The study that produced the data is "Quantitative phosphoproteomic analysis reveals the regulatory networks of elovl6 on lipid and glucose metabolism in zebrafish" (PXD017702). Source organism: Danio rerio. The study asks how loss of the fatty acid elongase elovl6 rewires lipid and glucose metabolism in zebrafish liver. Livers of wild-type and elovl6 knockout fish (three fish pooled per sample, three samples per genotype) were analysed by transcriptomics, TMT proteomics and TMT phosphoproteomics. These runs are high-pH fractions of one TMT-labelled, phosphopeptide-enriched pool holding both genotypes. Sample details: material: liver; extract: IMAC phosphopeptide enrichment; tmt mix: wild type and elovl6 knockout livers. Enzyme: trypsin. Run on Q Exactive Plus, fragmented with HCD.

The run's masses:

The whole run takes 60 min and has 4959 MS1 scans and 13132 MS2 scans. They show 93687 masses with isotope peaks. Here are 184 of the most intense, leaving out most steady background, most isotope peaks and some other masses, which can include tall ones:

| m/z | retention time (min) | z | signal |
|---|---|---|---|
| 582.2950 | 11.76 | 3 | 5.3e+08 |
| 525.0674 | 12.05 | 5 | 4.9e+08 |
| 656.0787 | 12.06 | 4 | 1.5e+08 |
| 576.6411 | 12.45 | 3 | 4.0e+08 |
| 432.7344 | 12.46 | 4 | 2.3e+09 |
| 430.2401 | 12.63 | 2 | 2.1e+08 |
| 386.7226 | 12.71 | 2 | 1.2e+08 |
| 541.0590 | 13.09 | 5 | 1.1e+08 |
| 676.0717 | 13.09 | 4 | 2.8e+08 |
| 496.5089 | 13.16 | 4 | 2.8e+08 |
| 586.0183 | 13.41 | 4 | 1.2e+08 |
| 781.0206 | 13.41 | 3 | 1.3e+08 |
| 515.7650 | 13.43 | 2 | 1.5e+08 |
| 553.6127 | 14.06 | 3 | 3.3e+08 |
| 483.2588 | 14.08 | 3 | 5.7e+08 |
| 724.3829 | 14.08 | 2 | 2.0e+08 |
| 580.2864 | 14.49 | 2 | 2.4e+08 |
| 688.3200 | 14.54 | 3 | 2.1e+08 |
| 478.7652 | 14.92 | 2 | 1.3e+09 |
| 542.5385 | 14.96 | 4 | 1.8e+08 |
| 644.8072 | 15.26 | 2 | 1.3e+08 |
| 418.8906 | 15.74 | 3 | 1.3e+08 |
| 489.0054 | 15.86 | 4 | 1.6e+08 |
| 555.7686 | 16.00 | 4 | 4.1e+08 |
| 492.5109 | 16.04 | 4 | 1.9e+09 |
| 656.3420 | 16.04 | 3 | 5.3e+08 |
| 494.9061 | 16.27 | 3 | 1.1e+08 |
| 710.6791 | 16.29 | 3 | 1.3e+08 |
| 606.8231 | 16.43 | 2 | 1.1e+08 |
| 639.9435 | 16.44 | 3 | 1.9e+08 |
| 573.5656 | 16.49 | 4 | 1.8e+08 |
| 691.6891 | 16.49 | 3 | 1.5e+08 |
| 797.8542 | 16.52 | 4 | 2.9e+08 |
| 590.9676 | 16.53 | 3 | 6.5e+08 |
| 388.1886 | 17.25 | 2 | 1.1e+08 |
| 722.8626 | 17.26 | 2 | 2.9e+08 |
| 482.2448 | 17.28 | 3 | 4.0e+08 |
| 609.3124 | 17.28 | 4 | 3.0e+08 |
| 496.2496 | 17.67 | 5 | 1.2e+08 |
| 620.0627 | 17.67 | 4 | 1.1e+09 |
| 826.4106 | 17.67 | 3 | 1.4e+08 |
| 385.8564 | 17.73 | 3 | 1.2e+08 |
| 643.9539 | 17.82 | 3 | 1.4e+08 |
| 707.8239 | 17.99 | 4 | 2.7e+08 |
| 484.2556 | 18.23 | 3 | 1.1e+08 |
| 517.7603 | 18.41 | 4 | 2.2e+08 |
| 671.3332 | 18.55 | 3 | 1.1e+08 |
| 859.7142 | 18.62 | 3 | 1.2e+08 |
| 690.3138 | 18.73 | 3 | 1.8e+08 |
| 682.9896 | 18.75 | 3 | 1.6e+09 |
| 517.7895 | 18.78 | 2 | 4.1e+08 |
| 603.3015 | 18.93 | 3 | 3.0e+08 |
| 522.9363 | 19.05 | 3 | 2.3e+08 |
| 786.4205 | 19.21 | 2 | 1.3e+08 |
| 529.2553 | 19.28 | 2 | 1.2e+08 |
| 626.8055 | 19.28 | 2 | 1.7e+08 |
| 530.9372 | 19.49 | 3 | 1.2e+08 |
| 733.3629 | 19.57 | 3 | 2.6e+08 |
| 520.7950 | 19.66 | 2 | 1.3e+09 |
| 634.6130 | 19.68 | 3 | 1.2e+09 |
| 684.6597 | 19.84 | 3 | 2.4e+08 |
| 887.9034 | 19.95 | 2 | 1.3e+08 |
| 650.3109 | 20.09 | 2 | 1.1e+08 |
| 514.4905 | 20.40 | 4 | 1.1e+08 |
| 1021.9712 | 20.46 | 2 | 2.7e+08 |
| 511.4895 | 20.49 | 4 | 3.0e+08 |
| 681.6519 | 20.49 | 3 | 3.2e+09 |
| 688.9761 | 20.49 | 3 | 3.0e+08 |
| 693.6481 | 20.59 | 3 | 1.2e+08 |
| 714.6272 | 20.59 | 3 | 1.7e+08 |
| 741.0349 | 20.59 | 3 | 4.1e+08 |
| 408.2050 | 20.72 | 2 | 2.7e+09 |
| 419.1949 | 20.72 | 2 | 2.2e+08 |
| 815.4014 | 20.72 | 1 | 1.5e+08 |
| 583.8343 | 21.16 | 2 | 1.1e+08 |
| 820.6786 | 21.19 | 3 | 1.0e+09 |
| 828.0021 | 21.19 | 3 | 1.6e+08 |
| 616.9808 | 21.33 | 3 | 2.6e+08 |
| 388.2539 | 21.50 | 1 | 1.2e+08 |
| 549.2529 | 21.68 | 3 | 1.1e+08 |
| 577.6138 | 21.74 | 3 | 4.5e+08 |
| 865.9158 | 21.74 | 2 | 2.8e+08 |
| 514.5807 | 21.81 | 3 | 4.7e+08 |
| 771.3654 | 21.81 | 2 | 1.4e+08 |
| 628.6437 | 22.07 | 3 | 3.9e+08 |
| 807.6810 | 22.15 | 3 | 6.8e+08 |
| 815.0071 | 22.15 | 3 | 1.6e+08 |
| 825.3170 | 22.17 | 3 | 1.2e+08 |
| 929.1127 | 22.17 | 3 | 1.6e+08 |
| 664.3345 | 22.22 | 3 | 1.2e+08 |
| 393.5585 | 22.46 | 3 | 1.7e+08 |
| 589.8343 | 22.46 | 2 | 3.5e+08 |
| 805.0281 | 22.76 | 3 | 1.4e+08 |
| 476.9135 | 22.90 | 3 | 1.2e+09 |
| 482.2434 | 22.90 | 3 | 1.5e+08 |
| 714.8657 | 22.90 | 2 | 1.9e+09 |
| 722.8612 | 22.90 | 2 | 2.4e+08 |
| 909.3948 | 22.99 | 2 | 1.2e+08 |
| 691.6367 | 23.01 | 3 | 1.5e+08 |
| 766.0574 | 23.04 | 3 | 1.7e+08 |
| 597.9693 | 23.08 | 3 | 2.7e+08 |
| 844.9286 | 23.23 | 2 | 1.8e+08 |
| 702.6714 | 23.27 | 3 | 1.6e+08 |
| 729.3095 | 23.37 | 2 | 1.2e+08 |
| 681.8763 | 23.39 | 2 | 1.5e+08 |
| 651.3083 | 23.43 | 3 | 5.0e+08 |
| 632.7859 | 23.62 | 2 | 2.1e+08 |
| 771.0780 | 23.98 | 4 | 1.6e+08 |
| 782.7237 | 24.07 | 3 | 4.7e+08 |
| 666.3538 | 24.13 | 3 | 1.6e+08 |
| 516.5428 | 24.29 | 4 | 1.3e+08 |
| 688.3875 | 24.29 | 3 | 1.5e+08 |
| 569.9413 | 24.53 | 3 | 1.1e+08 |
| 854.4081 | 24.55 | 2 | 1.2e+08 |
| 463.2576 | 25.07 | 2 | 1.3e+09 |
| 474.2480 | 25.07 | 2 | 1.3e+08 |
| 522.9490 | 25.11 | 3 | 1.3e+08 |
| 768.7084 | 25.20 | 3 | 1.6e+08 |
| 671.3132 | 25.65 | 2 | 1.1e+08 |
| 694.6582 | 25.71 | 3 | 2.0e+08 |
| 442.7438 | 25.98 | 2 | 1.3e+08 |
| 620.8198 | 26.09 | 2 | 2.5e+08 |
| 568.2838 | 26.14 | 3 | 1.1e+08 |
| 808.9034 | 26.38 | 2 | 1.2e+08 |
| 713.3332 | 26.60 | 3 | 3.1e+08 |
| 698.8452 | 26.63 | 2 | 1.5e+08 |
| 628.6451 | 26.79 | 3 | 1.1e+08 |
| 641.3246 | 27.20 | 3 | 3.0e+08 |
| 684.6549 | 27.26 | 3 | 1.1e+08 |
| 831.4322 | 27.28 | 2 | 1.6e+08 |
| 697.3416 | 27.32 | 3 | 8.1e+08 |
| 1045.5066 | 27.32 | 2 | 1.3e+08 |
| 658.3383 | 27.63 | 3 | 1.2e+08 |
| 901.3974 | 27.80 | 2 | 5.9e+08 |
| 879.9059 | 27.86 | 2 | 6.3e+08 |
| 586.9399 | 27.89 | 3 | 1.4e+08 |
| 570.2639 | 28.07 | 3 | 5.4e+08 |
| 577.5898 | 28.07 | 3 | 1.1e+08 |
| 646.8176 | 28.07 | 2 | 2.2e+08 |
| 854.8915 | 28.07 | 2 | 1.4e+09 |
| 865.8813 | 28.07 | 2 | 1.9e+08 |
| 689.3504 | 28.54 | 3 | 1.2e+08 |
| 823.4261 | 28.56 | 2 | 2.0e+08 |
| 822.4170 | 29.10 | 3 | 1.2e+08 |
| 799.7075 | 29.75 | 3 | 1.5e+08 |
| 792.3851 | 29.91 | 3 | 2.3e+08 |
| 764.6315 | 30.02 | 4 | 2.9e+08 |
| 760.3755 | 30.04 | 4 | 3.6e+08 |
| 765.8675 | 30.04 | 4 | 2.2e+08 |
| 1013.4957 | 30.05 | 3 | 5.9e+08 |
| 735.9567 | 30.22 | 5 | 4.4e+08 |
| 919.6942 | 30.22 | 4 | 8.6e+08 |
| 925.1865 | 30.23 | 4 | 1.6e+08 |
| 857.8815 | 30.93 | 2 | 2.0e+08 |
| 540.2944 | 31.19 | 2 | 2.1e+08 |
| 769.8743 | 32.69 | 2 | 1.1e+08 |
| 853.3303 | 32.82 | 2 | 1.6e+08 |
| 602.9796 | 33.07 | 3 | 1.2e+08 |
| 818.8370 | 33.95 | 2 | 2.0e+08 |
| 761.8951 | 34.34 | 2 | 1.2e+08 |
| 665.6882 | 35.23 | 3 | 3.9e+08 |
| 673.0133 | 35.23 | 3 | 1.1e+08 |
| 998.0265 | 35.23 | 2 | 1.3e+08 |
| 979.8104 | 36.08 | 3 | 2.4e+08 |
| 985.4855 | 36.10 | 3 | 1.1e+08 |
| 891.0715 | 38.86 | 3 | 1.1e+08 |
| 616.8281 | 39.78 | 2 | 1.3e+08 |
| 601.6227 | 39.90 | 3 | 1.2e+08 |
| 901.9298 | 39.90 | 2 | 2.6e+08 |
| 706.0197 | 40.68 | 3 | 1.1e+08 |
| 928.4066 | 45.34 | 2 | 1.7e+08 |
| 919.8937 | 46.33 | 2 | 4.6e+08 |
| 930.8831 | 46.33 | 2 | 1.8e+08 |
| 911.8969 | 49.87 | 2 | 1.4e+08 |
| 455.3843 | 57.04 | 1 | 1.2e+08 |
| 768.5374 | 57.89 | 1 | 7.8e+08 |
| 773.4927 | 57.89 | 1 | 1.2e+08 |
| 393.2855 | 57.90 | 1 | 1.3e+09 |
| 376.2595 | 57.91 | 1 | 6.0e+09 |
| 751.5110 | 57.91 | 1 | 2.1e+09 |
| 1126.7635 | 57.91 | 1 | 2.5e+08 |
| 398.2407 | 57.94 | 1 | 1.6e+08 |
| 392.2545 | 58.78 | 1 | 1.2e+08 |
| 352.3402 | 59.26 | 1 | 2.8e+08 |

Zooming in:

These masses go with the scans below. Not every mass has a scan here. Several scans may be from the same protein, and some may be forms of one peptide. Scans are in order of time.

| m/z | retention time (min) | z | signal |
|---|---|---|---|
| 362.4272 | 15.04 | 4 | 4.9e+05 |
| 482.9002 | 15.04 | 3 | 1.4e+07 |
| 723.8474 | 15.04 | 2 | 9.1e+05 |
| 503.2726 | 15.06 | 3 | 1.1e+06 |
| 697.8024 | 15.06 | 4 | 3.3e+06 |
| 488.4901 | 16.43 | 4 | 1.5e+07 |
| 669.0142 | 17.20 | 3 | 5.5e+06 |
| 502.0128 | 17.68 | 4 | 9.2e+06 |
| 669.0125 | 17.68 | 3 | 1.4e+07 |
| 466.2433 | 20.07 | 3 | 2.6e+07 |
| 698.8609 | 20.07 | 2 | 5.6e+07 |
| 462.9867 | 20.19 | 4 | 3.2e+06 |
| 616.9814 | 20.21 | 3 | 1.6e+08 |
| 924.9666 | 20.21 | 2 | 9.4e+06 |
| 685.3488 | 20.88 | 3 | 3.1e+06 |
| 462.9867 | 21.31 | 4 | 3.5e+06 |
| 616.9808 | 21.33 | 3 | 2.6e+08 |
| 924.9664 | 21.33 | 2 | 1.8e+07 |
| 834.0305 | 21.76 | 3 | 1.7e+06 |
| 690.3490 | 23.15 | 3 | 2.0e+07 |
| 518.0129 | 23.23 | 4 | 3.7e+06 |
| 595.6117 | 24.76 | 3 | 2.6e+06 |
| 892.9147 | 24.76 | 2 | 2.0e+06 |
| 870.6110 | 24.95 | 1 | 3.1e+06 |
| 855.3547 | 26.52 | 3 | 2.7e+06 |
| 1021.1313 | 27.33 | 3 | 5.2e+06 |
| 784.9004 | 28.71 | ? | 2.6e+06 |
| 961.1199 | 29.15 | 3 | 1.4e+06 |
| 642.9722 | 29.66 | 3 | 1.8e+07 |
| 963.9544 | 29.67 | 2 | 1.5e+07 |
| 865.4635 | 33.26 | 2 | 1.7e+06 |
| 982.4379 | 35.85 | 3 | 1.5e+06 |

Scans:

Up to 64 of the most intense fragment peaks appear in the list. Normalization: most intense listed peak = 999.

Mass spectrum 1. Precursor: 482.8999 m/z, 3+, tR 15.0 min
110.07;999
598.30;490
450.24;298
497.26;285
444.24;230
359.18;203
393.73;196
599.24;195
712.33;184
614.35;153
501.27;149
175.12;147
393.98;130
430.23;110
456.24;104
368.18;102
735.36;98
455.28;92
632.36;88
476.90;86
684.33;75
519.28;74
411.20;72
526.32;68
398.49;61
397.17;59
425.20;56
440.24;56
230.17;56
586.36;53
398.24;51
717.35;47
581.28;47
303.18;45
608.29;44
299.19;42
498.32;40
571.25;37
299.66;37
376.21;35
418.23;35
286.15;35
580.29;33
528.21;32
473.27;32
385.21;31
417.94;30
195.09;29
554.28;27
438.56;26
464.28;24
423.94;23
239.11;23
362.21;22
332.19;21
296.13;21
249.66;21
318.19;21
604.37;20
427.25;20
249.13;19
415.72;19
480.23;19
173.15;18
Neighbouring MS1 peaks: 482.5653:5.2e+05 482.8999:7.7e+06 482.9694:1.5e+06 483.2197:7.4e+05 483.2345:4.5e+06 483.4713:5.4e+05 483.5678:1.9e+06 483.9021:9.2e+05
Candidate sequences:
* (tmt)-S(ph)MALHTGHQR - 99%
Explained peaks:
- immonium H, 110.07
- y1, 175.12
- internal-GH, 195.09
- tag ion, 230.17
- internal-HT, 239.11
- y4++, 249.13
- y2-NH3, 286.15
- internal-HTG, 296.13
- y5++, 299.66
- y2, 303.18
- y6-H2O++, 359.18
- y6++, 368.18
- b5-H3PO4++, 376.21
- b1, 397.17
- y7-H2O++, 415.72
- b5++, 425.20
- b2-H3PO4, 430.23
- y3, 440.24
- parent-H3PO4+++, 450.24
- parent-H2O+++, 476.90
- y4-NH3, 480.23
- y4, 497.26
- b3-H3PO4, 501.27
- b2, 528.21
- a3, 571.25
- y5-H2O, 580.29
- y5-NH3, 581.28
- y5, 598.30
- b3, 599.24
- b4-H3PO4, 614.35
- a4, 684.33
- b4, 712.33
- y6-H2O, 717.35
- y6, 735.36

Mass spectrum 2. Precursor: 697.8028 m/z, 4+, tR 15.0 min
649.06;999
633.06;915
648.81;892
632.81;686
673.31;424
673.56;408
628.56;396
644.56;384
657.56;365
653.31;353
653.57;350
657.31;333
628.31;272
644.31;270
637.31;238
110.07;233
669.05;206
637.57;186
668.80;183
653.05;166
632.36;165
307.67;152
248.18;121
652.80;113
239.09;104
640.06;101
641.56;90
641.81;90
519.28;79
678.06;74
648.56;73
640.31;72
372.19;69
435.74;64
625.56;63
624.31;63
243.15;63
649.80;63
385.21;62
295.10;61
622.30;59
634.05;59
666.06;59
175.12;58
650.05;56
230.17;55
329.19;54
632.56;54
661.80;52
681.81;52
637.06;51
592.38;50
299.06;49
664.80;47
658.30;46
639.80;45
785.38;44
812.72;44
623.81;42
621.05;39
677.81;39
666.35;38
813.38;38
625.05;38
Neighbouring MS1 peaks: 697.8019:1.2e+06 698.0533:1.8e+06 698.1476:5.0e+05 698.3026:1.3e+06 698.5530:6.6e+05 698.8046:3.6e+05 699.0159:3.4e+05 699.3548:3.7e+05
Candidate sequences:
* (tmt)-SMALHTGHQRS(ph)SS(ph)M(ox)EEERPGR - 20%
* (tmt)-SMALHTGHQRS(ph)S(ph)SM(ox)EEERPGR - 20%
* (tmt)-SMALHTGHQRSS(ph)S(ph)M(ox)EEERPGR - 15%
* (tmt)-SMALHT(ph)GHQRSSS(ph)M(ox)EEERPGR - 10%
The peaks do not settle the modification site.
Explained peaks (first sequence):
- immonium H, 110.07
- y1, 175.12
- tag ion, 230.17
- y4++, 243.15
- y5++, 307.67
- y3, 329.19
- y6++, 372.19
- b5++, 385.21
- b6++, 435.74
- b3, 519.28
- b4, 632.36
- parent-H3PO4++++, 673.31
- parent-H3PO4++++ M+1, 673.56

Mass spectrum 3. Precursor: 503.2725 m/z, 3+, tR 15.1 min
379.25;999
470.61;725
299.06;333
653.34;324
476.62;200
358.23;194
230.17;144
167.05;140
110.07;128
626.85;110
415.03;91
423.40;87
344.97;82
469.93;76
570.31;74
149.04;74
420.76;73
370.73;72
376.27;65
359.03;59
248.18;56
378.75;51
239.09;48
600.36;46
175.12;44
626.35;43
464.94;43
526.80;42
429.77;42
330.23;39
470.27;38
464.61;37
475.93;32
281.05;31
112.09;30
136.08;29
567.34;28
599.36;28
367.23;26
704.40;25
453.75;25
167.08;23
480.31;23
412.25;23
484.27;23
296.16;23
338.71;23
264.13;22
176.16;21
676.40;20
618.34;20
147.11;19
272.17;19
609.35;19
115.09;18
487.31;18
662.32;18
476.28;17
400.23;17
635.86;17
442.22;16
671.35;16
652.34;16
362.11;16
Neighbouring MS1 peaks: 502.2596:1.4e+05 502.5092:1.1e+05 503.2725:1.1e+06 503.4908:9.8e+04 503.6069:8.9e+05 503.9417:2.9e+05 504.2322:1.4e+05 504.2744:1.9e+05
Candidate sequences:
* (tmt)-QPDT(ph)PRQK(tmt) - 75%
Explained peaks:
- immonium R-NH3, 112.09
- tag ion, 230.17
- a1, 330.23
- b1, 358.23
- y4-NH3++, 370.73
- y1, 376.27
- y4++, 379.25
- y5-H3PO4++, 420.76
- b6-H3PO4++, 453.75
- parent-H3PO4+++, 470.61
- y2-NH3, 487.31
- y7-H3PO4++, 526.80
- b3, 570.31
- b4-H3PO4, 653.34

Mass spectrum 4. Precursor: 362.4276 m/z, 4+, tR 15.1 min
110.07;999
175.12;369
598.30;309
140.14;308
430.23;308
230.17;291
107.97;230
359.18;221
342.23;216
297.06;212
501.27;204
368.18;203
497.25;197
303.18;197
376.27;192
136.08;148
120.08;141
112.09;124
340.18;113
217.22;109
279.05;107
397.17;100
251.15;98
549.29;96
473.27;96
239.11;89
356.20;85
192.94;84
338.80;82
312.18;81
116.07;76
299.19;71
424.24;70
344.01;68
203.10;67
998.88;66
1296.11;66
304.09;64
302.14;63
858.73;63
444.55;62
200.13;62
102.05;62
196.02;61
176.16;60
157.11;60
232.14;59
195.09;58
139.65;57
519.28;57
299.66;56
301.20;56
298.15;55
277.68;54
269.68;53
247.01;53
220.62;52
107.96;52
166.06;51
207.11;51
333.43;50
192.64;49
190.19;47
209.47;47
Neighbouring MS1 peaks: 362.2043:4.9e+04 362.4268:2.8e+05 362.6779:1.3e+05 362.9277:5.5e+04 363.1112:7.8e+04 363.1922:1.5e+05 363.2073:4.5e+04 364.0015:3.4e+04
The same neutral mass as scan 1, in a different charge state and at about the same time. The peaks in common include that scan's b1, y1, y2, y4, y5, y5++ and y6++.
Candidate sequences:
* (tmt)-S(ph)MALHTGHQR - 99%
Explained peaks:
- immonium H, 110.07
- immonium R-NH3, 112.09
- y1-H2O, 157.11
- y1, 175.12
- internal-GH, 195.09
- y3++, 220.62
- tag ion, 230.17
- internal-HT, 239.11
- internal-LH, 251.15
- y5++, 299.66
- y2, 303.18
- y6-H2O++, 359.18
- y6++, 368.18
- b1, 397.17
- b2-H3PO4, 430.23
- y4, 497.25
- b3-H3PO4, 501.27
- y5, 598.30

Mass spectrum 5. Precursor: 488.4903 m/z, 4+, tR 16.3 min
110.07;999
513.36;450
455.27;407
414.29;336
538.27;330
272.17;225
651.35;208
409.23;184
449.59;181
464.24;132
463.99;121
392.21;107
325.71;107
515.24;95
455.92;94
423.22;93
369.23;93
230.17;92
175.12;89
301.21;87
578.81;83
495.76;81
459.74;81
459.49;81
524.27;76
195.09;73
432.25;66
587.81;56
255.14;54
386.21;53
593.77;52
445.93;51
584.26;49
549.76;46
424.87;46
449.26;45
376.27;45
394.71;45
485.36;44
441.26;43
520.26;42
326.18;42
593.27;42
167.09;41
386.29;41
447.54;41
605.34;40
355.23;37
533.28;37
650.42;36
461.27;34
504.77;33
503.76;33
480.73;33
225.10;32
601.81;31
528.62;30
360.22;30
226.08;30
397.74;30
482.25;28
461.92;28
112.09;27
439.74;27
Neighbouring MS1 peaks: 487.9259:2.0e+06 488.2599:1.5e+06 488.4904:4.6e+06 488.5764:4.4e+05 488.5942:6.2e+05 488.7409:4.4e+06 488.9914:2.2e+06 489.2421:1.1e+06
Candidate sequences:
* (tmt)-ALVHSSS(ph)DGHIEHPR - 60%
* (tmt)-ALVHS(ph)SSDGHIEHPR - 25%
* (tmt)-ALVHSS(ph)SDGHIEHPR - 15%
The peaks do not settle the modification site.
Explained peaks (first sequence):
- immonium H, 110.07
- immonium R-NH3, 112.09
- internal-GH-CO, 167.09
- y1, 175.12
- internal-GH, 195.09
- internal-HS, 225.10
- tag ion, 230.17
- y2-NH3, 255.14
- y2, 272.17
- b1, 301.21
- b4++, 325.71
- y5++, 326.18
- b5-H2O++, 360.22
- b5++, 369.23
- a2, 386.29
- y6++, 394.71
- y3, 409.23
- b2, 414.29
- y7++, 423.22
- parent-H3PO4++++, 463.99
- parent-H3PO4++++ M+1, 464.24
- y8++, 480.73
- a3, 485.36
- b8-H3PO4++, 504.77
- b3, 513.36
- y9-H3PO4++, 515.24
- y4-H2O, 520.26
- b9-H3PO4++, 533.28
- y4, 538.27
- b10-H3PO4++, 601.81
- b4, 650.42
- y5, 651.35

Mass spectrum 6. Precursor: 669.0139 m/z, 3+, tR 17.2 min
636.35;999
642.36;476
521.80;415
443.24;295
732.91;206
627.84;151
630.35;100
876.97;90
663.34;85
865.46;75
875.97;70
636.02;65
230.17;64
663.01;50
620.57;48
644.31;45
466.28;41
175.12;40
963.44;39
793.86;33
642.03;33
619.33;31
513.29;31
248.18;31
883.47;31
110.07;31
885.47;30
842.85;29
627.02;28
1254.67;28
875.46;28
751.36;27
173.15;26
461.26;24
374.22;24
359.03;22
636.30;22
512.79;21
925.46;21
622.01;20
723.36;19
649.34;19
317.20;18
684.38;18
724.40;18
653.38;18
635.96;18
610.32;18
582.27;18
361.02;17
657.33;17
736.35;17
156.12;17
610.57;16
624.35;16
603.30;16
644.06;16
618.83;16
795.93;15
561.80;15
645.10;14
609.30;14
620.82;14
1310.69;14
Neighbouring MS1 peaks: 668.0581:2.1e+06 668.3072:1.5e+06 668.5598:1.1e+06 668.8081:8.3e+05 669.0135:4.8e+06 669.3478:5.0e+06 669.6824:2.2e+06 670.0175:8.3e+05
Candidate sequences:
* (tmt)-SGS(ph)PLPN(deam)GSHQTK(tmt)R - 50%
Explained peaks:
- immonium H, 110.07
- y1, 175.12
- tag ion, 230.17
- b1, 317.20
- b2, 374.22
- b3-H3PO4, 443.24
- y7-H2O++, 512.79
- y7-NH3++, 513.29
- y7++, 521.80
- y9-H2O++, 618.83
- y9-NH3++, 619.33
- y9++, 627.84
- parent-H3PO4+++, 636.35
- b5-H3PO4, 653.38
- parent-H2O+++, 663.01
- parent-NH3+++, 663.34
- y10++, 684.38
- a5, 723.36
- y11-NH3++, 724.40
- y11++, 732.91
- b5, 751.36
- y13-H3PO4++, 795.93
- b7-H3PO4, 865.46
- b7, 963.44
- y9, 1254.67

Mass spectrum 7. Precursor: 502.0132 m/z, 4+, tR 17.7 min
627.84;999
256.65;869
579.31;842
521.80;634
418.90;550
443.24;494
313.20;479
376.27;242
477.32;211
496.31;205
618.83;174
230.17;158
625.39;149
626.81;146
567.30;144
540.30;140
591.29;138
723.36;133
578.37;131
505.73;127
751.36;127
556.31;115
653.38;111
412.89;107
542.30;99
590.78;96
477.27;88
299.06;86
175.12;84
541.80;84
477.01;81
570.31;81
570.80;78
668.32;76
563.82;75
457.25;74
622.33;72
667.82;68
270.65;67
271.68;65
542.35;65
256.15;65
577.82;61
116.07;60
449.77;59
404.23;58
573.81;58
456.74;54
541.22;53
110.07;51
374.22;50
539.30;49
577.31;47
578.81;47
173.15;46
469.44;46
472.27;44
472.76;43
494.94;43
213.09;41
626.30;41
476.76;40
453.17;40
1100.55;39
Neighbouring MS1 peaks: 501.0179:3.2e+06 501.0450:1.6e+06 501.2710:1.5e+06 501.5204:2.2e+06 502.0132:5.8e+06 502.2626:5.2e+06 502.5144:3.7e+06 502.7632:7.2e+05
Candidate sequences:
* (tmt)-SGS(ph)PLPN(deam)GSHQTK(tmt)R - 90%
Explained peaks:
- immonium H, 110.07
- y1, 175.12
- internal-PN(deam), 213.09
- tag ion, 230.17
- b2, 374.22
- y9+++, 418.90
- b3-H3PO4, 443.24
- y5++, 449.77
- y7++, 521.80
- b4-H3PO4, 540.30
- b3, 541.22
- y8-H2O++, 570.31
- y8-NH3++, 570.80
- y8++, 579.31
- y9-H2O++, 618.83
- y9++, 627.84
- b5-H3PO4, 653.38
- a5, 723.36
- b5, 751.36

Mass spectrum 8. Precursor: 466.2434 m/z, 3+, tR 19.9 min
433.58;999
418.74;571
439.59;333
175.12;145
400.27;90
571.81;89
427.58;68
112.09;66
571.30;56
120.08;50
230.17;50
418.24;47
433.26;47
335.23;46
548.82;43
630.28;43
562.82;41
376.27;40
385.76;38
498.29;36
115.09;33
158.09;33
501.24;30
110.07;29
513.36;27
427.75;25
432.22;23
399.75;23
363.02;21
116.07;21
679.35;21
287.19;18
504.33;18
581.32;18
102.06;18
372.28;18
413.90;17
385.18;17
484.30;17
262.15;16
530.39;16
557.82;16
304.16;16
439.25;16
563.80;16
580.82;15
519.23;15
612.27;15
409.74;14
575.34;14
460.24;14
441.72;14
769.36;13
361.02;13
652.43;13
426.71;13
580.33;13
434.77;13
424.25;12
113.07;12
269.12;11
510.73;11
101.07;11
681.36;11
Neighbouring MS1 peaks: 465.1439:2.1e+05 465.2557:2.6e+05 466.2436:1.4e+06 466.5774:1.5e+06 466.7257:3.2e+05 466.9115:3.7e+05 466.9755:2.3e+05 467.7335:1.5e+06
Candidate sequences:
* (tmt)-GLLRES(ph)QER - 99%
Explained peaks:
- immonium Q, 101.07
- immonium E, 102.06
- immonium R-NH3, 112.09
- y1-NH3, 158.09
- y1, 175.12
- tag ion, 230.17
- b1, 287.19
- y2, 304.16
- b4++, 335.23
- a2, 372.28
- b5++, 399.75
- b2, 400.27
- y3, 432.22
- parent-H3PO4+++, 433.58
- parent-H2O+++, 460.24
- b7-H3PO4++, 498.29
- y4-H3PO4, 501.24
- b3, 513.36
- b8-H3PO4++, 562.82
- y5-H3PO4, 630.28
- b4-NH3, 652.43

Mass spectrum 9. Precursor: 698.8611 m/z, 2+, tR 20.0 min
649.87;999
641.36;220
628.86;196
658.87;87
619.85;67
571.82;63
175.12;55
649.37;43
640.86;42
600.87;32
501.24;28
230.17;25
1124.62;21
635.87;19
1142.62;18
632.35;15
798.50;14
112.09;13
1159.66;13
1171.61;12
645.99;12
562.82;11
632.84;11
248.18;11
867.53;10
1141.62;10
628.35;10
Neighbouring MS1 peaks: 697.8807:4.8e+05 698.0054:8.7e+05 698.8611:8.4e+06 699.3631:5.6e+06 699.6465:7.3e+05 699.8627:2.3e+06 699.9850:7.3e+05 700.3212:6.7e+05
Candidate sequences:
* (tmt)-GLLRES(ph)QER - 90%
Explained peaks:
- immonium R-NH3, 112.09
- y1, 175.12
- tag ion, 230.17
- y4-H3PO4, 501.24
- b8-H3PO4++, 562.82
- parent-H3PO4++, 649.87
- b5, 798.50
- b6-H3PO4, 867.53
- b8-H3PO4, 1124.62

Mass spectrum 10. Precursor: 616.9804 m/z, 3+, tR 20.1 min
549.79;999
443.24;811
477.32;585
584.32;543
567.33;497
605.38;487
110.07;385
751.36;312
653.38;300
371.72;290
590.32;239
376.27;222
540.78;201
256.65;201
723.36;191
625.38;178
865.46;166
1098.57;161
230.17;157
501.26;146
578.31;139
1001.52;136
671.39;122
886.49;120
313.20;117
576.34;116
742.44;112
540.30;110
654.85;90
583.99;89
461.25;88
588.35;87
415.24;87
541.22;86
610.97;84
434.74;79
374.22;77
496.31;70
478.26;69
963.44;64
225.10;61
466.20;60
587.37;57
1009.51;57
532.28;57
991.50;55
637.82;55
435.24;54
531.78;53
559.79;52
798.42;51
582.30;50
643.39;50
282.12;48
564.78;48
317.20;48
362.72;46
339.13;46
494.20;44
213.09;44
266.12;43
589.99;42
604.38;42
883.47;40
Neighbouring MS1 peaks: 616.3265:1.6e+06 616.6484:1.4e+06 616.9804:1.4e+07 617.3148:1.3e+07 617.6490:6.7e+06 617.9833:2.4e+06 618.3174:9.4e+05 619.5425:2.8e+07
Against scan 7, this peptide measures about 156.10 Da lighter. Recurring here: scan 7's b2, b3 and b5. Moved by the same mass, divided by the ion's charge: that scan's y5++ to 371.72 (y4++ here), y8++ to 501.26 (y7++ here), y9++ to 549.79 (y8++ here).
Candidate sequences:
* (tmt)-SGS(ph)PLPN(deam)GSHQTK(tmt) - 90%
Explained peaks:
- immonium H, 110.07
- internal-PN(deam), 213.09
- internal-SH, 225.10
- tag ion, 230.17
- internal-HQ, 266.12
- internal-GSH, 282.12
- b1, 317.20
- y4-H2O++, 362.72
- y4++, 371.72
- b2, 374.22
- y1, 376.27
- y5++, 415.24
- y6-H2O++, 434.74
- y6-NH3++, 435.24
- b3-H3PO4, 443.24
- y2, 477.32
- internal-PN(deam)GSH, 494.20
- y7++, 501.26
- b4-H3PO4, 540.30
- y8-H2O++, 540.78
- b3, 541.22
- y8++, 549.79
- parent-H3PO4+++, 584.32
- y3-H2O, 587.37
- y3-NH3, 588.35
- y3, 605.38
- parent-H2O+++, 610.97
- b11-H3PO4++, 637.82
- b5-H3PO4, 653.38
- y10++, 654.85
- a5, 723.36
- y4, 742.44
- b5, 751.36
- b7-H3PO4, 865.46
- y6, 886.49
- b7, 963.44
- y7, 1001.52
- b9-H3PO4, 1009.51
- y8, 1098.57

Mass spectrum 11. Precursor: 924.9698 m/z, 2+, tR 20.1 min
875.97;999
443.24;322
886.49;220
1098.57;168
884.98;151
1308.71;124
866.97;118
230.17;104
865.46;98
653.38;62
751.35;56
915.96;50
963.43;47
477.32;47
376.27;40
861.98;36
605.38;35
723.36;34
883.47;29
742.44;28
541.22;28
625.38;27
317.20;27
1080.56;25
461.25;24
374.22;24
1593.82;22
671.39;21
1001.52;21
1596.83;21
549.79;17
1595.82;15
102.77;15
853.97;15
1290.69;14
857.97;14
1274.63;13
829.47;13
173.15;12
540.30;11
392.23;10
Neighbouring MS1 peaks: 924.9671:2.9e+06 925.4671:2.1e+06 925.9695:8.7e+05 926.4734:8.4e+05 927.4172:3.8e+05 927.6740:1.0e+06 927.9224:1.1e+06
Same neutral mass as scan 10, at another charge and at about the same time. The peaks in common include scan 10's y1, y2, y3, y4, y6, y7, y8 and y8++.
Candidate sequences:
* (tmt)-SGS(ph)PLPN(deam)GSHQTK(tmt) - 90%
Explained peaks:
- tag ion, 230.17
- b1, 317.20
- b2, 374.22
- y1, 376.27
- b3-H3PO4, 443.24
- y2, 477.32
- b4-H3PO4, 540.30
- b3, 541.22
- y8++, 549.79
- y3, 605.38
- b5-H3PO4, 653.38
- a5, 723.36
- y4, 742.44
- b5, 751.35
- y5, 829.47
- b7-H3PO4, 865.46
- parent-H3PO4++, 875.97
- y6, 886.49
- parent-H2O++, 915.96
- b7, 963.43
- y7, 1001.52
- y8-H2O, 1080.56
- y8, 1098.57
- b11-H3PO4, 1274.63
- y10-H2O, 1290.69
- y10, 1308.71

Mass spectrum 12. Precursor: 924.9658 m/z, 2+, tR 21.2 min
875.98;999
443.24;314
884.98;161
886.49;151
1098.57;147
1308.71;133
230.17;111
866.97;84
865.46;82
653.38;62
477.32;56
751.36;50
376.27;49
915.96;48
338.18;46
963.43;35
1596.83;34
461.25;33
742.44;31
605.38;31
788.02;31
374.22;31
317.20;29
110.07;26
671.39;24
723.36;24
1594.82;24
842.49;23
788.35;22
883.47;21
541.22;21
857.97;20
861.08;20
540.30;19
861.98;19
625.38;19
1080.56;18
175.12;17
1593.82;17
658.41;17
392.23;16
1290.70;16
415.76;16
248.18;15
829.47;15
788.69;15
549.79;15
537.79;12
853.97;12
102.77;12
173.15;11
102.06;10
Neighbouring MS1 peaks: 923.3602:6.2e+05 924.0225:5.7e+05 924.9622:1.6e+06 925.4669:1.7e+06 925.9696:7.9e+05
Same neutral mass as scan 10, at another charge. Shared peaks include scan 10's b7, y1, y2, y3, y4, y6, y8 and y8++.
Candidate sequences:
* (tmt)-SGS(ph)PLPN(deam)GSHQTK(tmt) - 90%
Explained peaks:
- immonium H, 110.07
- tag ion, 230.17
- b1, 317.20
- b2, 374.22
- y1, 376.27
- b3-H3PO4, 443.24
- y2, 477.32
- b4-H3PO4, 540.30
- b3, 541.22
- y8++, 549.79
- y3, 605.38
- b5-H3PO4, 653.38
- a5, 723.36
- y4, 742.44
- b5, 751.36
- y5, 829.47
- b7-H3PO4, 865.46
- parent-H3PO4++, 875.98
- y6, 886.49
- parent-H2O++, 915.96
- b7, 963.43
- y8-H2O, 1080.56
- y8, 1098.57
- y10-H2O, 1290.70
- y10, 1308.71

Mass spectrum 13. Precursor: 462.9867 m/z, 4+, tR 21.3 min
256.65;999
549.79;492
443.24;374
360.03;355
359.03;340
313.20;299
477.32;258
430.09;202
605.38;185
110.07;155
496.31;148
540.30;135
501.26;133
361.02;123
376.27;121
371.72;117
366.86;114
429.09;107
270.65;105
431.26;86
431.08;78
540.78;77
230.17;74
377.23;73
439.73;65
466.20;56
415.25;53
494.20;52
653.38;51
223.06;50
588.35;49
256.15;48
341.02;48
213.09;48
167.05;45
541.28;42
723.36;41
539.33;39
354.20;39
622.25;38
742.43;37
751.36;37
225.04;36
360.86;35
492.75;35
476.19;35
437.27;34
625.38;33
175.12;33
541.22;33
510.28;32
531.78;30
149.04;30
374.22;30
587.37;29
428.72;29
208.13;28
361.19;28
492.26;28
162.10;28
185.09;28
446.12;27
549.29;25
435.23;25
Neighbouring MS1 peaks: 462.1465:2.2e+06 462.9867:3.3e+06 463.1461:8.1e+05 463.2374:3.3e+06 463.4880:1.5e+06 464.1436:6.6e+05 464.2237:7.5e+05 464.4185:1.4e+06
The same neutral mass as scan 12, at another charge and at about the same time. Recurring here: scan 12's b2, b3, b5, y1, y2, y3, y4 and y8++.
Candidate sequences:
* (tmt)-SGS(ph)PLPN(deam)GSHQTK(tmt) - 90%
Explained peaks:
- immonium H, 110.07
- tag ion, 230.17
- y8+++, 366.86
- y4++, 371.72
- b2, 374.22
- y1, 376.27
- b3-H3PO4, 443.24
- y2, 477.32
- y7-H2O++, 492.26
- y7-NH3++, 492.75
- internal-PN(deam)GSH, 494.20
- y7++, 501.26
- b4-H3PO4, 540.30
- y8-H2O++, 540.78
- b3, 541.22
- y8-NH3++, 541.28
- y8++, 549.79
- y3-H2O, 587.37
- y3-NH3, 588.35
- y3, 605.38
- internal-PN(deam)GSHQ, 622.25
- b5-H3PO4, 653.38
- a5, 723.36
- y4, 742.43
- b5, 751.36

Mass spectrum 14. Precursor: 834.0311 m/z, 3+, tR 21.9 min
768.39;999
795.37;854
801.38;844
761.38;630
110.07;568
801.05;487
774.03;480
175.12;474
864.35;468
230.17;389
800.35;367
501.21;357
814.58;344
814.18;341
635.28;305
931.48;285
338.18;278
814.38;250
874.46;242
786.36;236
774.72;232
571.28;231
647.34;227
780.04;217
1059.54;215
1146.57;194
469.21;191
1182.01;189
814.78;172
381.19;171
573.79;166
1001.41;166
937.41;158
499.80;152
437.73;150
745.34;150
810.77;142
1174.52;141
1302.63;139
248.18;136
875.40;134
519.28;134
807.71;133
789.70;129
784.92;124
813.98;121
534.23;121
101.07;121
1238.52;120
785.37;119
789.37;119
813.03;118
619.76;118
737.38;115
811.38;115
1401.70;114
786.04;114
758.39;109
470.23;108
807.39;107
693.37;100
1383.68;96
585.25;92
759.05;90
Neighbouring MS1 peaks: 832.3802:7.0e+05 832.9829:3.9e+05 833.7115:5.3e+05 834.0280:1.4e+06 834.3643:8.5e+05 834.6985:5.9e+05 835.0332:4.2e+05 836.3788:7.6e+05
Candidate sequences:
* (tmt)-GTMQNLGQSSS(ph)VHGGDTPM(ox)DR - 85%
* (tmt)-GTMQNLGQSS(ph)SVHGGDTPM(ox)DR - 15%
The peaks do not settle the modification site.
Explained peaks (first sequence):
- immonium Q, 101.07
- immonium H, 110.07
- y1, 175.12
- tag ion, 230.17
- y9-CH4SO++, 469.21
- y4-CH4SO, 470.23
- y9++, 501.21
- b3, 519.28
- y4, 534.23
- y5-CH4SO, 571.28
- y11-H3PO4++, 585.25
- y5, 635.28
- b4, 647.34
- b5, 761.38
- y8-CH4SO, 800.35
- y8, 864.35
- b6, 874.46
- b7, 931.48
- y9-CH4SO, 937.41
- y9, 1001.41
- b8, 1059.54
- b9, 1146.57
- b11-H3PO4, 1302.63
- b12-H3PO4, 1401.70

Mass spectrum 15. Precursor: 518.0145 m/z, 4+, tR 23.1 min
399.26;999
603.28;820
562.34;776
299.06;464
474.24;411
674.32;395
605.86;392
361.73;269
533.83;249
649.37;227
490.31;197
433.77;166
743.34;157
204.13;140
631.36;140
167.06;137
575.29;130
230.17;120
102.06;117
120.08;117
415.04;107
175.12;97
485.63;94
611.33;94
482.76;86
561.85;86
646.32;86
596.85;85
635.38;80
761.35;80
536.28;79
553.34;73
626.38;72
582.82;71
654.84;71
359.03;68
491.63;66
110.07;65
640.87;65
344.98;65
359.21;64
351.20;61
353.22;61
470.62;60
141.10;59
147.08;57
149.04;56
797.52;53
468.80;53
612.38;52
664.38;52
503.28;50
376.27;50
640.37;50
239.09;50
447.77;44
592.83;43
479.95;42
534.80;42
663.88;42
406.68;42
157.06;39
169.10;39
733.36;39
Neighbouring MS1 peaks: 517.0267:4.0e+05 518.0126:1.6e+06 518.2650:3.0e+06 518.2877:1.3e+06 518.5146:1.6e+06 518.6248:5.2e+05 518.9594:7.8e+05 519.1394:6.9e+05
Candidate sequences:
* (tmt)-EDEASSGSLS(ph)PPAK(tmt)R - 99%
Explained peaks:
- immonium E, 102.06
- internal-PA-CO, 141.10
- internal-PA, 169.10
- y1, 175.12
- tag ion, 230.17
- b1, 359.21
- y5++, 399.26
- y6-H3PO4++, 433.77
- b2, 474.24
- y6++, 482.76
- y7-H3PO4++, 490.31
- y8-H3PO4++, 533.83
- y9-H3PO4++, 562.34
- a3, 575.29
- y8++, 582.82
- b3, 603.28
- y10-H3PO4++, 605.86
- y9++, 611.33
- a4, 646.32
- y11-H3PO4++, 649.37
- y10++, 654.84
- b4, 674.32
- a5, 733.36
- b5-H2O, 743.34
- b5, 761.35
- y5, 797.52

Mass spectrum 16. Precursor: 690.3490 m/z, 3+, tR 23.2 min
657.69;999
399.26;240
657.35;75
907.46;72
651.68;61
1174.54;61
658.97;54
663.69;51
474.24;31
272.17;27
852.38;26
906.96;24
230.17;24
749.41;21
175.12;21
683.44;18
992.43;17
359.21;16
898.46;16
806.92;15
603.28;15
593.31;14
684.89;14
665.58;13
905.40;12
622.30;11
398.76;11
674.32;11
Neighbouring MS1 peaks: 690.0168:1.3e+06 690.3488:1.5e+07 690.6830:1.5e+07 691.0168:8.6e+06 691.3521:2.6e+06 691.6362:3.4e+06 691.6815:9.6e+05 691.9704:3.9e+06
The same neutral mass as scan 15, at another charge and at about the same time. Recurring here: that scan's b1, b2, b3, b4, y1 and y5++.
Candidate sequences:
* (tmt)-EDEASSGSLS(ph)PPAK(tmt)R - 98%
Explained peaks:
- y1, 175.12
- tag ion, 230.17
- b1, 359.21
- y5++, 399.26
- b2, 474.24
- b3, 603.28
- parent-H3PO4+++, 657.69
- b4, 674.32
- y4-NH3, 683.44
- y12-H3PO4++, 684.89
- y13-H3PO4++, 749.41
- y14-H3PO4++, 806.92
- b7, 905.40
- b8, 992.43
- b10-H3PO4, 1174.54

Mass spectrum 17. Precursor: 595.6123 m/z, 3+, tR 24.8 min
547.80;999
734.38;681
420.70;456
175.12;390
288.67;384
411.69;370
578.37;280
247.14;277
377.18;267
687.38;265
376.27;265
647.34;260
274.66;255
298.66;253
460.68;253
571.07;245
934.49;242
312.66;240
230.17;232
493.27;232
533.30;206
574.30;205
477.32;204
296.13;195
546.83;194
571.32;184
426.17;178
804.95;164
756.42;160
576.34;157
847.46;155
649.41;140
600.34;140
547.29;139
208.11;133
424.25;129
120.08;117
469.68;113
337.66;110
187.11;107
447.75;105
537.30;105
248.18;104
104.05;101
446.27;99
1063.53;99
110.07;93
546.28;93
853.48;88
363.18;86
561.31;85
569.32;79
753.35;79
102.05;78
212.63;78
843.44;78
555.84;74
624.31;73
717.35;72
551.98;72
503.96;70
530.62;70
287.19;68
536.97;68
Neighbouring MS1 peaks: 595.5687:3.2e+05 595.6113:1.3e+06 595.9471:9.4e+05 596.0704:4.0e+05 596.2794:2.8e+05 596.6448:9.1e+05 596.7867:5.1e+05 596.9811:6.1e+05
Candidate sequences:
* (tmt)-GHS(ph)MESLSNSSALR - 99%
Explained peaks:
- immonium E, 102.05
- immonium M, 104.05
- immonium H, 110.07
- y1, 175.12
- b2++, 212.63
- tag ion, 230.17
- b3-H3PO4++, 247.14
- b1, 287.19
- b3++, 296.13
- b4-H3PO4++, 312.66
- b5-H3PO4++, 377.18
- b6-H3PO4++, 420.70
- b2, 424.25
- b5++, 426.17
- y4, 446.27
- b6-H2O++, 460.68
- b6++, 469.68
- b3-H3PO4, 493.27
- y5, 533.30
- b4-H3PO4, 624.31
- y6, 647.34
- y7-NH3, 717.35
- y7, 734.38
- b5-H3PO4, 753.35
- y8, 847.46
- y9, 934.49
- y10, 1063.53

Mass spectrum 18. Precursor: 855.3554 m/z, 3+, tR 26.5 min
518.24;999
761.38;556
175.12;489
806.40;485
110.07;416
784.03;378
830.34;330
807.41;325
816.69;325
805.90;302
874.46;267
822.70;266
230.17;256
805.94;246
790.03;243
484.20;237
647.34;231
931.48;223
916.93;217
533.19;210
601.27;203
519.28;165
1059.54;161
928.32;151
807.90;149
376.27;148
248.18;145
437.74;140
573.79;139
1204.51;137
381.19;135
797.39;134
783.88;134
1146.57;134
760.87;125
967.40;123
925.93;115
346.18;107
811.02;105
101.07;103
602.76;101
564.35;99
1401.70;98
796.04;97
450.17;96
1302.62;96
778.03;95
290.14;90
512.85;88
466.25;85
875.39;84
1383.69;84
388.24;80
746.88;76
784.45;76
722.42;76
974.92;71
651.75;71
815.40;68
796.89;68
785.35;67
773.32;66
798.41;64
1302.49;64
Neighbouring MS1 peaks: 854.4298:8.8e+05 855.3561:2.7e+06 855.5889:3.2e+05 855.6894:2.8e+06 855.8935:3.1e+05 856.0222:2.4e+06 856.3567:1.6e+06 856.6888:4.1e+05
Relative to scan 14, this peptide measures about 63.97 Da heavier. The peaks in common include scan 14's b3, b4, b5, b6, b7, b8, b9 and y1. Shifted by that mass, divided by the ion's charge: that scan's y8 to 928.32, y9++ to 533.19.
Candidate sequences:
* (tmt)-GTMQNLGQSSS(ph)VHGGDT(ph)PMDR - 70%
* (tmt)-GTMQNLGQSS(ph)SVHGGDT(ph)PMDR - 30%
The peaks do not settle the modification site.
Explained peaks (first sequence):
- immonium Q, 101.07
- immonium H, 110.07
- y1, 175.12
- tag ion, 230.17
- y2, 290.14
- b2, 388.24
- y9-H3PO4++, 484.20
- y4, 518.24
- b3, 519.28
- y9++, 533.19
- y5-H3PO4, 601.27
- b4, 647.34
- b5, 761.38
- y7-H3PO4, 773.32
- parent-H3PO4+++, 822.70
- y8-H3PO4, 830.34
- b6, 874.46
- y8, 928.32
- b7, 931.48
- y9-H3PO4, 967.40
- b17-H3PO4++, 974.92
- b8, 1059.54
- b9, 1146.57
- b11-H3PO4, 1302.62
- b12-H3PO4, 1401.70

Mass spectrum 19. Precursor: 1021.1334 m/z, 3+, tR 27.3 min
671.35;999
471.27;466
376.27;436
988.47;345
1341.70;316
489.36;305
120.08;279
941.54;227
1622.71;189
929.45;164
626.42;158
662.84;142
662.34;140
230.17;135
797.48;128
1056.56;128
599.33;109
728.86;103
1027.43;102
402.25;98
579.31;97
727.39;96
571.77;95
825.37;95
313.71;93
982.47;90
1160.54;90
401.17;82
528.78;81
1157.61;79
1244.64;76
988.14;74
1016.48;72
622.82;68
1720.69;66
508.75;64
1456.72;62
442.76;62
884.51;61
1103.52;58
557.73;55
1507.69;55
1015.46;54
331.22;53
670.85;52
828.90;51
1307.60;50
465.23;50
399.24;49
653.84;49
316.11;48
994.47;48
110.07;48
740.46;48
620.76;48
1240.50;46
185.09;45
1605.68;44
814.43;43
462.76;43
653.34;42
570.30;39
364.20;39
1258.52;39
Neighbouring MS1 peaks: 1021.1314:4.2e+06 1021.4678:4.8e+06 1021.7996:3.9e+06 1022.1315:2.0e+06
Candidate sequences:
* (tmt)-TAS(ph)QQSDSSGFAEDPSTDGSGNHLK(tmt) - 98%
Explained peaks:
- immonium H, 110.07
- immonium F, 120.08
- internal-PS, 185.09
- tag ion, 230.17
- y3++, 313.71
- internal-AED, 316.11
- b1, 331.22
- y1, 376.27
- y5++, 399.24
- internal-DPST, 401.17
- b2, 402.25
- y6++, 442.76
- y7-NH3++, 462.76
- y7++, 471.27
- y2, 489.36
- y8++, 528.78
- y9-H2O++, 570.30
- y9++, 579.31
- b4-H3PO4, 599.33
- y10++, 622.82
- y3, 626.42
- y11-H2O++, 662.34
- y11-NH3++, 662.84
- y11++, 671.35
- b5-H3PO4, 727.39
- y12++, 728.86
- y4, 740.46
- y5, 797.48
- b6-H3PO4, 814.43
- b5, 825.37
- y14++, 828.90
- y6, 884.51
- b7-H3PO4, 929.45
- y7, 941.54
- parent-H3PO4+++, 988.47
- parent-NH3+++, 1015.46
- b8-H3PO4, 1016.48
- b7, 1027.43
- y8, 1056.56
- b9-H3PO4, 1103.52
- y9, 1157.61
- b10-H3PO4, 1160.54
- b10-H2O, 1240.50
- y10, 1244.64
- b10, 1258.52
- b11-H3PO4, 1307.60
- y11, 1341.70
- y12, 1456.72
- b13-H3PO4, 1507.69
- b14-H3PO4, 1622.71
- b14, 1720.69

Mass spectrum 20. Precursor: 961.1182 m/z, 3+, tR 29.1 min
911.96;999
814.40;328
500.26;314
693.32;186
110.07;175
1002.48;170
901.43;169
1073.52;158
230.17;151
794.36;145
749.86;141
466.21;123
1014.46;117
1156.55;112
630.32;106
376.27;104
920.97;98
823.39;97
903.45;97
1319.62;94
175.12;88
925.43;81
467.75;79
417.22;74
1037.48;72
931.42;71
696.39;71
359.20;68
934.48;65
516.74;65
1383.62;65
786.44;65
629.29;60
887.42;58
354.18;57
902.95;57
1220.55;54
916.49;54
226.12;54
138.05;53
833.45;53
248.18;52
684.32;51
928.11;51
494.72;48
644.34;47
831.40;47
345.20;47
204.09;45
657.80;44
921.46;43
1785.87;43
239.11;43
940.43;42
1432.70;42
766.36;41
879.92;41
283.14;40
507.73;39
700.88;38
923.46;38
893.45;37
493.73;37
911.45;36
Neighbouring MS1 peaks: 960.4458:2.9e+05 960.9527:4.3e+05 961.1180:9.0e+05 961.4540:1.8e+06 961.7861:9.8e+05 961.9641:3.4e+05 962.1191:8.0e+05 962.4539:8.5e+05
Candidate sequences:
* (tmt)-SNS(ph)PVHTPQGALYM(ox)ATSPSPSSPSR - 80%
* (tmt)-S(ph)NSPVHTPQGALYM(ox)ATSPSPSSPSR - 15%
The peaks do not settle the modification site.
Explained peaks (first sequence):
- immonium H, 110.07
- y1, 175.12
- internal-PQ, 226.12
- tag ion, 230.17
- internal-HT, 239.11
- internal-PQG, 283.14
- internal-PQGA, 354.18
- y3, 359.20
- b6-H3PO4++, 417.22
- b6++, 466.21
- b7-H3PO4++, 467.75
- b3-H3PO4, 500.26
- b7-H2O++, 507.73
- b7++, 516.74
- b9++, 629.29
- y6, 630.32
- b11-H3PO4++, 644.34
- b10++, 657.80
- b11-H2O++, 684.32
- b11++, 693.32
- b5-H3PO4, 696.39
- b12-H3PO4++, 700.88
- b12++, 749.86
- a5, 766.36
- b5, 794.36
- y8, 814.40
- b13++, 831.40
- b6-H3PO4, 833.45
- y9, 901.43
- y18++, 925.43
- b6, 931.42
- b15++, 940.43
- y10, 1002.48
- b7-H2O, 1014.46
- y11, 1073.52
- y12-CH4SO, 1156.55
- y12, 1220.55
- y13-CH4SO, 1319.62
- y13, 1383.62
- y14-CH4SO, 1432.70
- y18-CH4SO, 1785.87

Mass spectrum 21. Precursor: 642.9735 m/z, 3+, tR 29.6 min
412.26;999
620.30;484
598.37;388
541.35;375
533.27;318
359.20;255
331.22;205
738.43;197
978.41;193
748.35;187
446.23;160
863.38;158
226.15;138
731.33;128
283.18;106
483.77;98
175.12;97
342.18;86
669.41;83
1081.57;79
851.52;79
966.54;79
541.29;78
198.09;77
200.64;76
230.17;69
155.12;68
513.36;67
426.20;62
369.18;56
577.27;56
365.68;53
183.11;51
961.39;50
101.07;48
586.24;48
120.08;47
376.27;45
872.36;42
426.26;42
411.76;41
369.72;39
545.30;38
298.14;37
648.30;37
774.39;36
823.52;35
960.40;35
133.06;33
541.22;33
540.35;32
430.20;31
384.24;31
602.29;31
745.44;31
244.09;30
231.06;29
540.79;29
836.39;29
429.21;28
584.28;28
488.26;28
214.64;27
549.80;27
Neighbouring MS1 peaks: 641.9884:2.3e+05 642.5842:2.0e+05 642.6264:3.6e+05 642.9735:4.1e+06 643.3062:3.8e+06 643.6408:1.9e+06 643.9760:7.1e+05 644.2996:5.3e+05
Candidate sequences:
* (tmt)-TPLGAS(ph)LDDQSSSPSR - 99%
Explained peaks:
- immonium Q, 101.07
- y1, 175.12
- tag ion, 230.17
- internal-DD, 231.06
- internal-DQ, 244.09
- b1, 331.22
- y3-NH3, 342.18
- y3, 359.20
- y7-H2O++, 365.68
- y4-NH3, 429.21
- y4, 446.23
- a3, 513.36
- y5, 533.27
- b3, 541.35
- b4, 598.37
- y6-H2O, 602.29
- y6, 620.30
- b5, 669.41
- y7-NH3, 731.33
- b6-H3PO4, 738.43
- y7, 748.35
- b7-H3PO4, 851.52
- y8, 863.38
- y9-H2O, 960.40
- y9-NH3, 961.39
- b8-H3PO4, 966.54
- y9, 978.41
- b9-H3PO4, 1081.57

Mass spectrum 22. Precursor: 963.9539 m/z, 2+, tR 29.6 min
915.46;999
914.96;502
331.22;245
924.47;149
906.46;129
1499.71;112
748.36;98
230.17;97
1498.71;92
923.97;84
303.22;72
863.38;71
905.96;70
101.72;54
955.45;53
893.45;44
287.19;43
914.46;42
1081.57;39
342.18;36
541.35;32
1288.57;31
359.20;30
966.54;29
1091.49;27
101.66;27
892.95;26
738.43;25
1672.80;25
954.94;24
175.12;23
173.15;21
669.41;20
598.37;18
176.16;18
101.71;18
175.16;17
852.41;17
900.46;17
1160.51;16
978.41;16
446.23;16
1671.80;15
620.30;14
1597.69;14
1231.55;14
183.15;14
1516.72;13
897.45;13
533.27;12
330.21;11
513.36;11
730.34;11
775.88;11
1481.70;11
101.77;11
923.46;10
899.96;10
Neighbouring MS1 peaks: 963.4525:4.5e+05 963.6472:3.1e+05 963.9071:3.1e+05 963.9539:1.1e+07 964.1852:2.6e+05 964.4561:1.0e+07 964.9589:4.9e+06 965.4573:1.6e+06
The same neutral mass as scan 21, at another charge and at about the same time. Recurring here: that scan's y1, y3, y4, y5, y6, y7, y8 and y9.
Candidate sequences:
* (tmt)-TPLGAS(ph)LDDQSSSPSR - 99%
Explained peaks:
- y1, 175.12
- tag ion, 230.17
- a1, 303.22
- b1, 331.22
- y3-NH3, 342.18
- y3, 359.20
- y4, 446.23
- a3, 513.36
- y5, 533.27
- b3, 541.35
- b4, 598.37
- y6, 620.30
- b5, 669.41
- y7-H2O, 730.34
- b6-H3PO4, 738.43
- y7, 748.36
- y8, 863.38
- parent-H3PO4++, 914.96
- parent-H3PO4++ M+1, 915.46
- parent-H2O++, 954.94
- parent-H2O++ M+1, 955.45
- b8-H3PO4, 966.54
- y9, 978.41
- b9-H3PO4, 1081.57
- y10, 1091.49
- y11-H3PO4, 1160.51
- y12-H3PO4, 1231.55
- y13-H3PO4, 1288.57
- y15-H3PO4, 1498.71
- y15-H3PO4 M+1, 1499.71

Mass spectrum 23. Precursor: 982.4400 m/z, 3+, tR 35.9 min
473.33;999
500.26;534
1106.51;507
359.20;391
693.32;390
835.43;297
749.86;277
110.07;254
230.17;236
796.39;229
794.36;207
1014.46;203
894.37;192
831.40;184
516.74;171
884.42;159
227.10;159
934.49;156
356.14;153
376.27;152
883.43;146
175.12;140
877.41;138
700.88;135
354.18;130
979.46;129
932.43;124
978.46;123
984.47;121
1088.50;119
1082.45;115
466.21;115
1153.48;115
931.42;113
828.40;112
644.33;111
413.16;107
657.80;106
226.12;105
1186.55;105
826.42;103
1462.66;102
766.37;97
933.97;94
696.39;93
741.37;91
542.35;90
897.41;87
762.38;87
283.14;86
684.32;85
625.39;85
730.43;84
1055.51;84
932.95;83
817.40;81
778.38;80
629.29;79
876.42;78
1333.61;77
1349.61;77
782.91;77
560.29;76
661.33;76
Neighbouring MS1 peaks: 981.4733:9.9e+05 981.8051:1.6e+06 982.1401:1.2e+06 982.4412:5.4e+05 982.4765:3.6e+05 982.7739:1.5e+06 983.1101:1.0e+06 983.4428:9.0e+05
Candidate sequences:
* (tmt)-SNS(ph)PVHTPQGALYMATSPSPSS(ph)PSR - 50%
* (tmt)-S(ph)NSPVHTPQGALYMATSPSPSS(ph)PSR - 20%
* (tmt)-SNS(ph)PVHTPQGALYMATSPS(ph)PSSPSR - 15%
* (tmt)-SNS(ph)PVHTPQGALYMATSPSPS(ph)SPSR - 5%
The peaks do not settle the modification site.
Explained peaks (first sequence):
- immonium H, 110.07
- y1, 175.12
- internal-PQ, 226.12
- tag ion, 230.17
- internal-PQG, 283.14
- internal-PQGA, 354.18
- y3, 359.20
- b6++, 466.21
- b3-H3PO4, 500.26
- b7++, 516.74
- b9++, 629.29
- b11-H3PO4++, 644.33
- b10++, 657.80
- b11-H2O++, 684.32
- b11++, 693.32
- b5-H3PO4, 696.39
- b12-H3PO4++, 700.88
- b12++, 749.86
- a5, 766.37
- b5, 794.36
- y8-H3PO4, 796.39
- b13++, 831.40
- y9-H3PO4, 883.43
- y8, 894.37
- b6, 931.42
- b15++, 932.43
- b16-H3PO4++, 933.97
- b7-H3PO4, 934.49
- y10-H3PO4, 984.47
- b7-H2O, 1014.46
- y11-H3PO4, 1055.51
- y10, 1082.45
- y11, 1153.48
- y12-H3PO4, 1186.55
- y13-H3PO4, 1349.61

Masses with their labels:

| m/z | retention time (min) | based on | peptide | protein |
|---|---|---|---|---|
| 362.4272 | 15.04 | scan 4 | (tmt)-S(ph)MALHTGHQR | itprid2 |
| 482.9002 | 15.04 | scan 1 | (tmt)-S(ph)MALHTGHQR | itprid2 |
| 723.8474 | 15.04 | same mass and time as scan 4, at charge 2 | (tmt)-S(ph)MALHTGHQR | itprid2 |
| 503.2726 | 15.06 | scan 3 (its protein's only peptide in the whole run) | (tmt)-QPDT(ph)PRQK(tmt) (uncertain) | nipbla, if the peptide is right (rests on one peptide) |
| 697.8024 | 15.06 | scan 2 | (tmt)-SMALHTGHQRS(ph)SS(ph)M(ox)EEERPGR (only a guess) | itprid2, if the peptide is right |
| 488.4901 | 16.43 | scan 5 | (tmt)-ALVHSSS(ph)DGHIEHPR (site uncertain) | tab3 |
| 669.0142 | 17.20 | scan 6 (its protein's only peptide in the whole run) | (tmt)-SGS(ph)PLPN(deam)GSHQTK(tmt)R (uncertain) | si:ch211-288g17.3, if the peptide is right (rests on one peptide) |
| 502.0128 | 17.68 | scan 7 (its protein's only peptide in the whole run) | (tmt)-SGS(ph)PLPN(deam)GSHQTK(tmt)R | si:ch211-288g17.3 (rests on one peptide) |
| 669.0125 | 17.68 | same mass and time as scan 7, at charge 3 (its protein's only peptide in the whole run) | (tmt)-SGS(ph)PLPN(deam)GSHQTK(tmt)R | si:ch211-288g17.3 (rests on one peptide) |
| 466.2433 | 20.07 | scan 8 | (tmt)-GLLRES(ph)QER | itprid2 |
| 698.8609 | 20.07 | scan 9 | (tmt)-GLLRES(ph)QER | itprid2 |
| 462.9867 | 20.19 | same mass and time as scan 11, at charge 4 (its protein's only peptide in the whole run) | (tmt)-SGS(ph)PLPN(deam)GSHQTK(tmt) | si:ch211-288g17.3 (rests on one peptide) |
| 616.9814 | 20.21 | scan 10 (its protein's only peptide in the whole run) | (tmt)-SGS(ph)PLPN(deam)GSHQTK(tmt) | si:ch211-288g17.3 (rests on one peptide) |
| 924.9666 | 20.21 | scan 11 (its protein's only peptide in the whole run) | (tmt)-SGS(ph)PLPN(deam)GSHQTK(tmt) | si:ch211-288g17.3 (rests on one peptide) |
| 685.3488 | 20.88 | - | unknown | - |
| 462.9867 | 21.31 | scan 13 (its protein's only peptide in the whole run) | (tmt)-SGS(ph)PLPN(deam)GSHQTK(tmt) | si:ch211-288g17.3 (rests on one peptide) |
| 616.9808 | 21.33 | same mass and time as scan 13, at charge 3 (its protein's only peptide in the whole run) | (tmt)-SGS(ph)PLPN(deam)GSHQTK(tmt) | si:ch211-288g17.3 (rests on one peptide) |
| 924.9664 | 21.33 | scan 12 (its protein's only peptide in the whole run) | (tmt)-SGS(ph)PLPN(deam)GSHQTK(tmt) | si:ch211-288g17.3 (rests on one peptide) |
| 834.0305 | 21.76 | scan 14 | (tmt)-GTMQNLGQSSS(ph)VHGGDTPM(ox)DR (site uncertain) | itprid2 |
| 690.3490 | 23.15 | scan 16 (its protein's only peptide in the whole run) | (tmt)-EDEASSGSLS(ph)PPAK(tmt)R | acss2 (rests on one peptide) |
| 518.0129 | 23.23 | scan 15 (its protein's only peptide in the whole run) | (tmt)-EDEASSGSLS(ph)PPAK(tmt)R | acss2 (rests on one peptide) |
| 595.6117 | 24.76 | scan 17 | (tmt)-GHS(ph)MESLSNSSALR | itprid2 |
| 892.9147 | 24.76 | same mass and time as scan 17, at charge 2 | (tmt)-GHS(ph)MESLSNSSALR | itprid2 |
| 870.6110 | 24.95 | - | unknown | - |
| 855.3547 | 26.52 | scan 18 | (tmt)-GTMQNLGQSSS(ph)VHGGDT(ph)PMDR (site uncertain) | itprid2 |
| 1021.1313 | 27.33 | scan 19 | (tmt)-TAS(ph)QQSDSSGFAEDPSTDGSGNHLK(tmt) | itprid2 |
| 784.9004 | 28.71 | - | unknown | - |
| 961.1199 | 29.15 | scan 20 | (tmt)-SNS(ph)PVHTPQGALYM(ox)ATSPSPSSPSR (site uncertain) | tab3 |
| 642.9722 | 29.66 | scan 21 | (tmt)-TPLGAS(ph)LDDQSSSPSR | itprid2 |
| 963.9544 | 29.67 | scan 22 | (tmt)-TPLGAS(ph)LDDQSSSPSR | itprid2 |
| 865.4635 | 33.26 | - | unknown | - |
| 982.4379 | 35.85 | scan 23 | (tmt)-SNS(ph)PVHTPQGALYMATSPSPSS(ph)PSR (site uncertain) | tab3 |

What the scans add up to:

- Scans 1, 4, 8, 9, 14, 17, 18, 19, 21 and 22: 6 peptides of Protein ITPRID2 isoform X1 (itprid2, A0AC58GHL7). These scans cover residues 69-84, 443-467, 629-638, 656-664, 965-985 and 1090-1103 of its 1274 residues. Scan 2 may belong here too.
- Scans 5, 20 and 23: 2 peptides of TGF-beta-activated kinase 1 and MAP3K7-binding protein 3 isoform X1 (tab3, A0AC58G7T5). These scans cover residues 105-119 and 300-324 of its 585 residues.
- Scans 7, 10, 11, 12 and 13: 2 peptides of Chromosomal protein D1 (si:ch211-288g17.3, A3KPI6). These scans cover residues 8-21 of its 378 residues. Scan 6 may belong here too.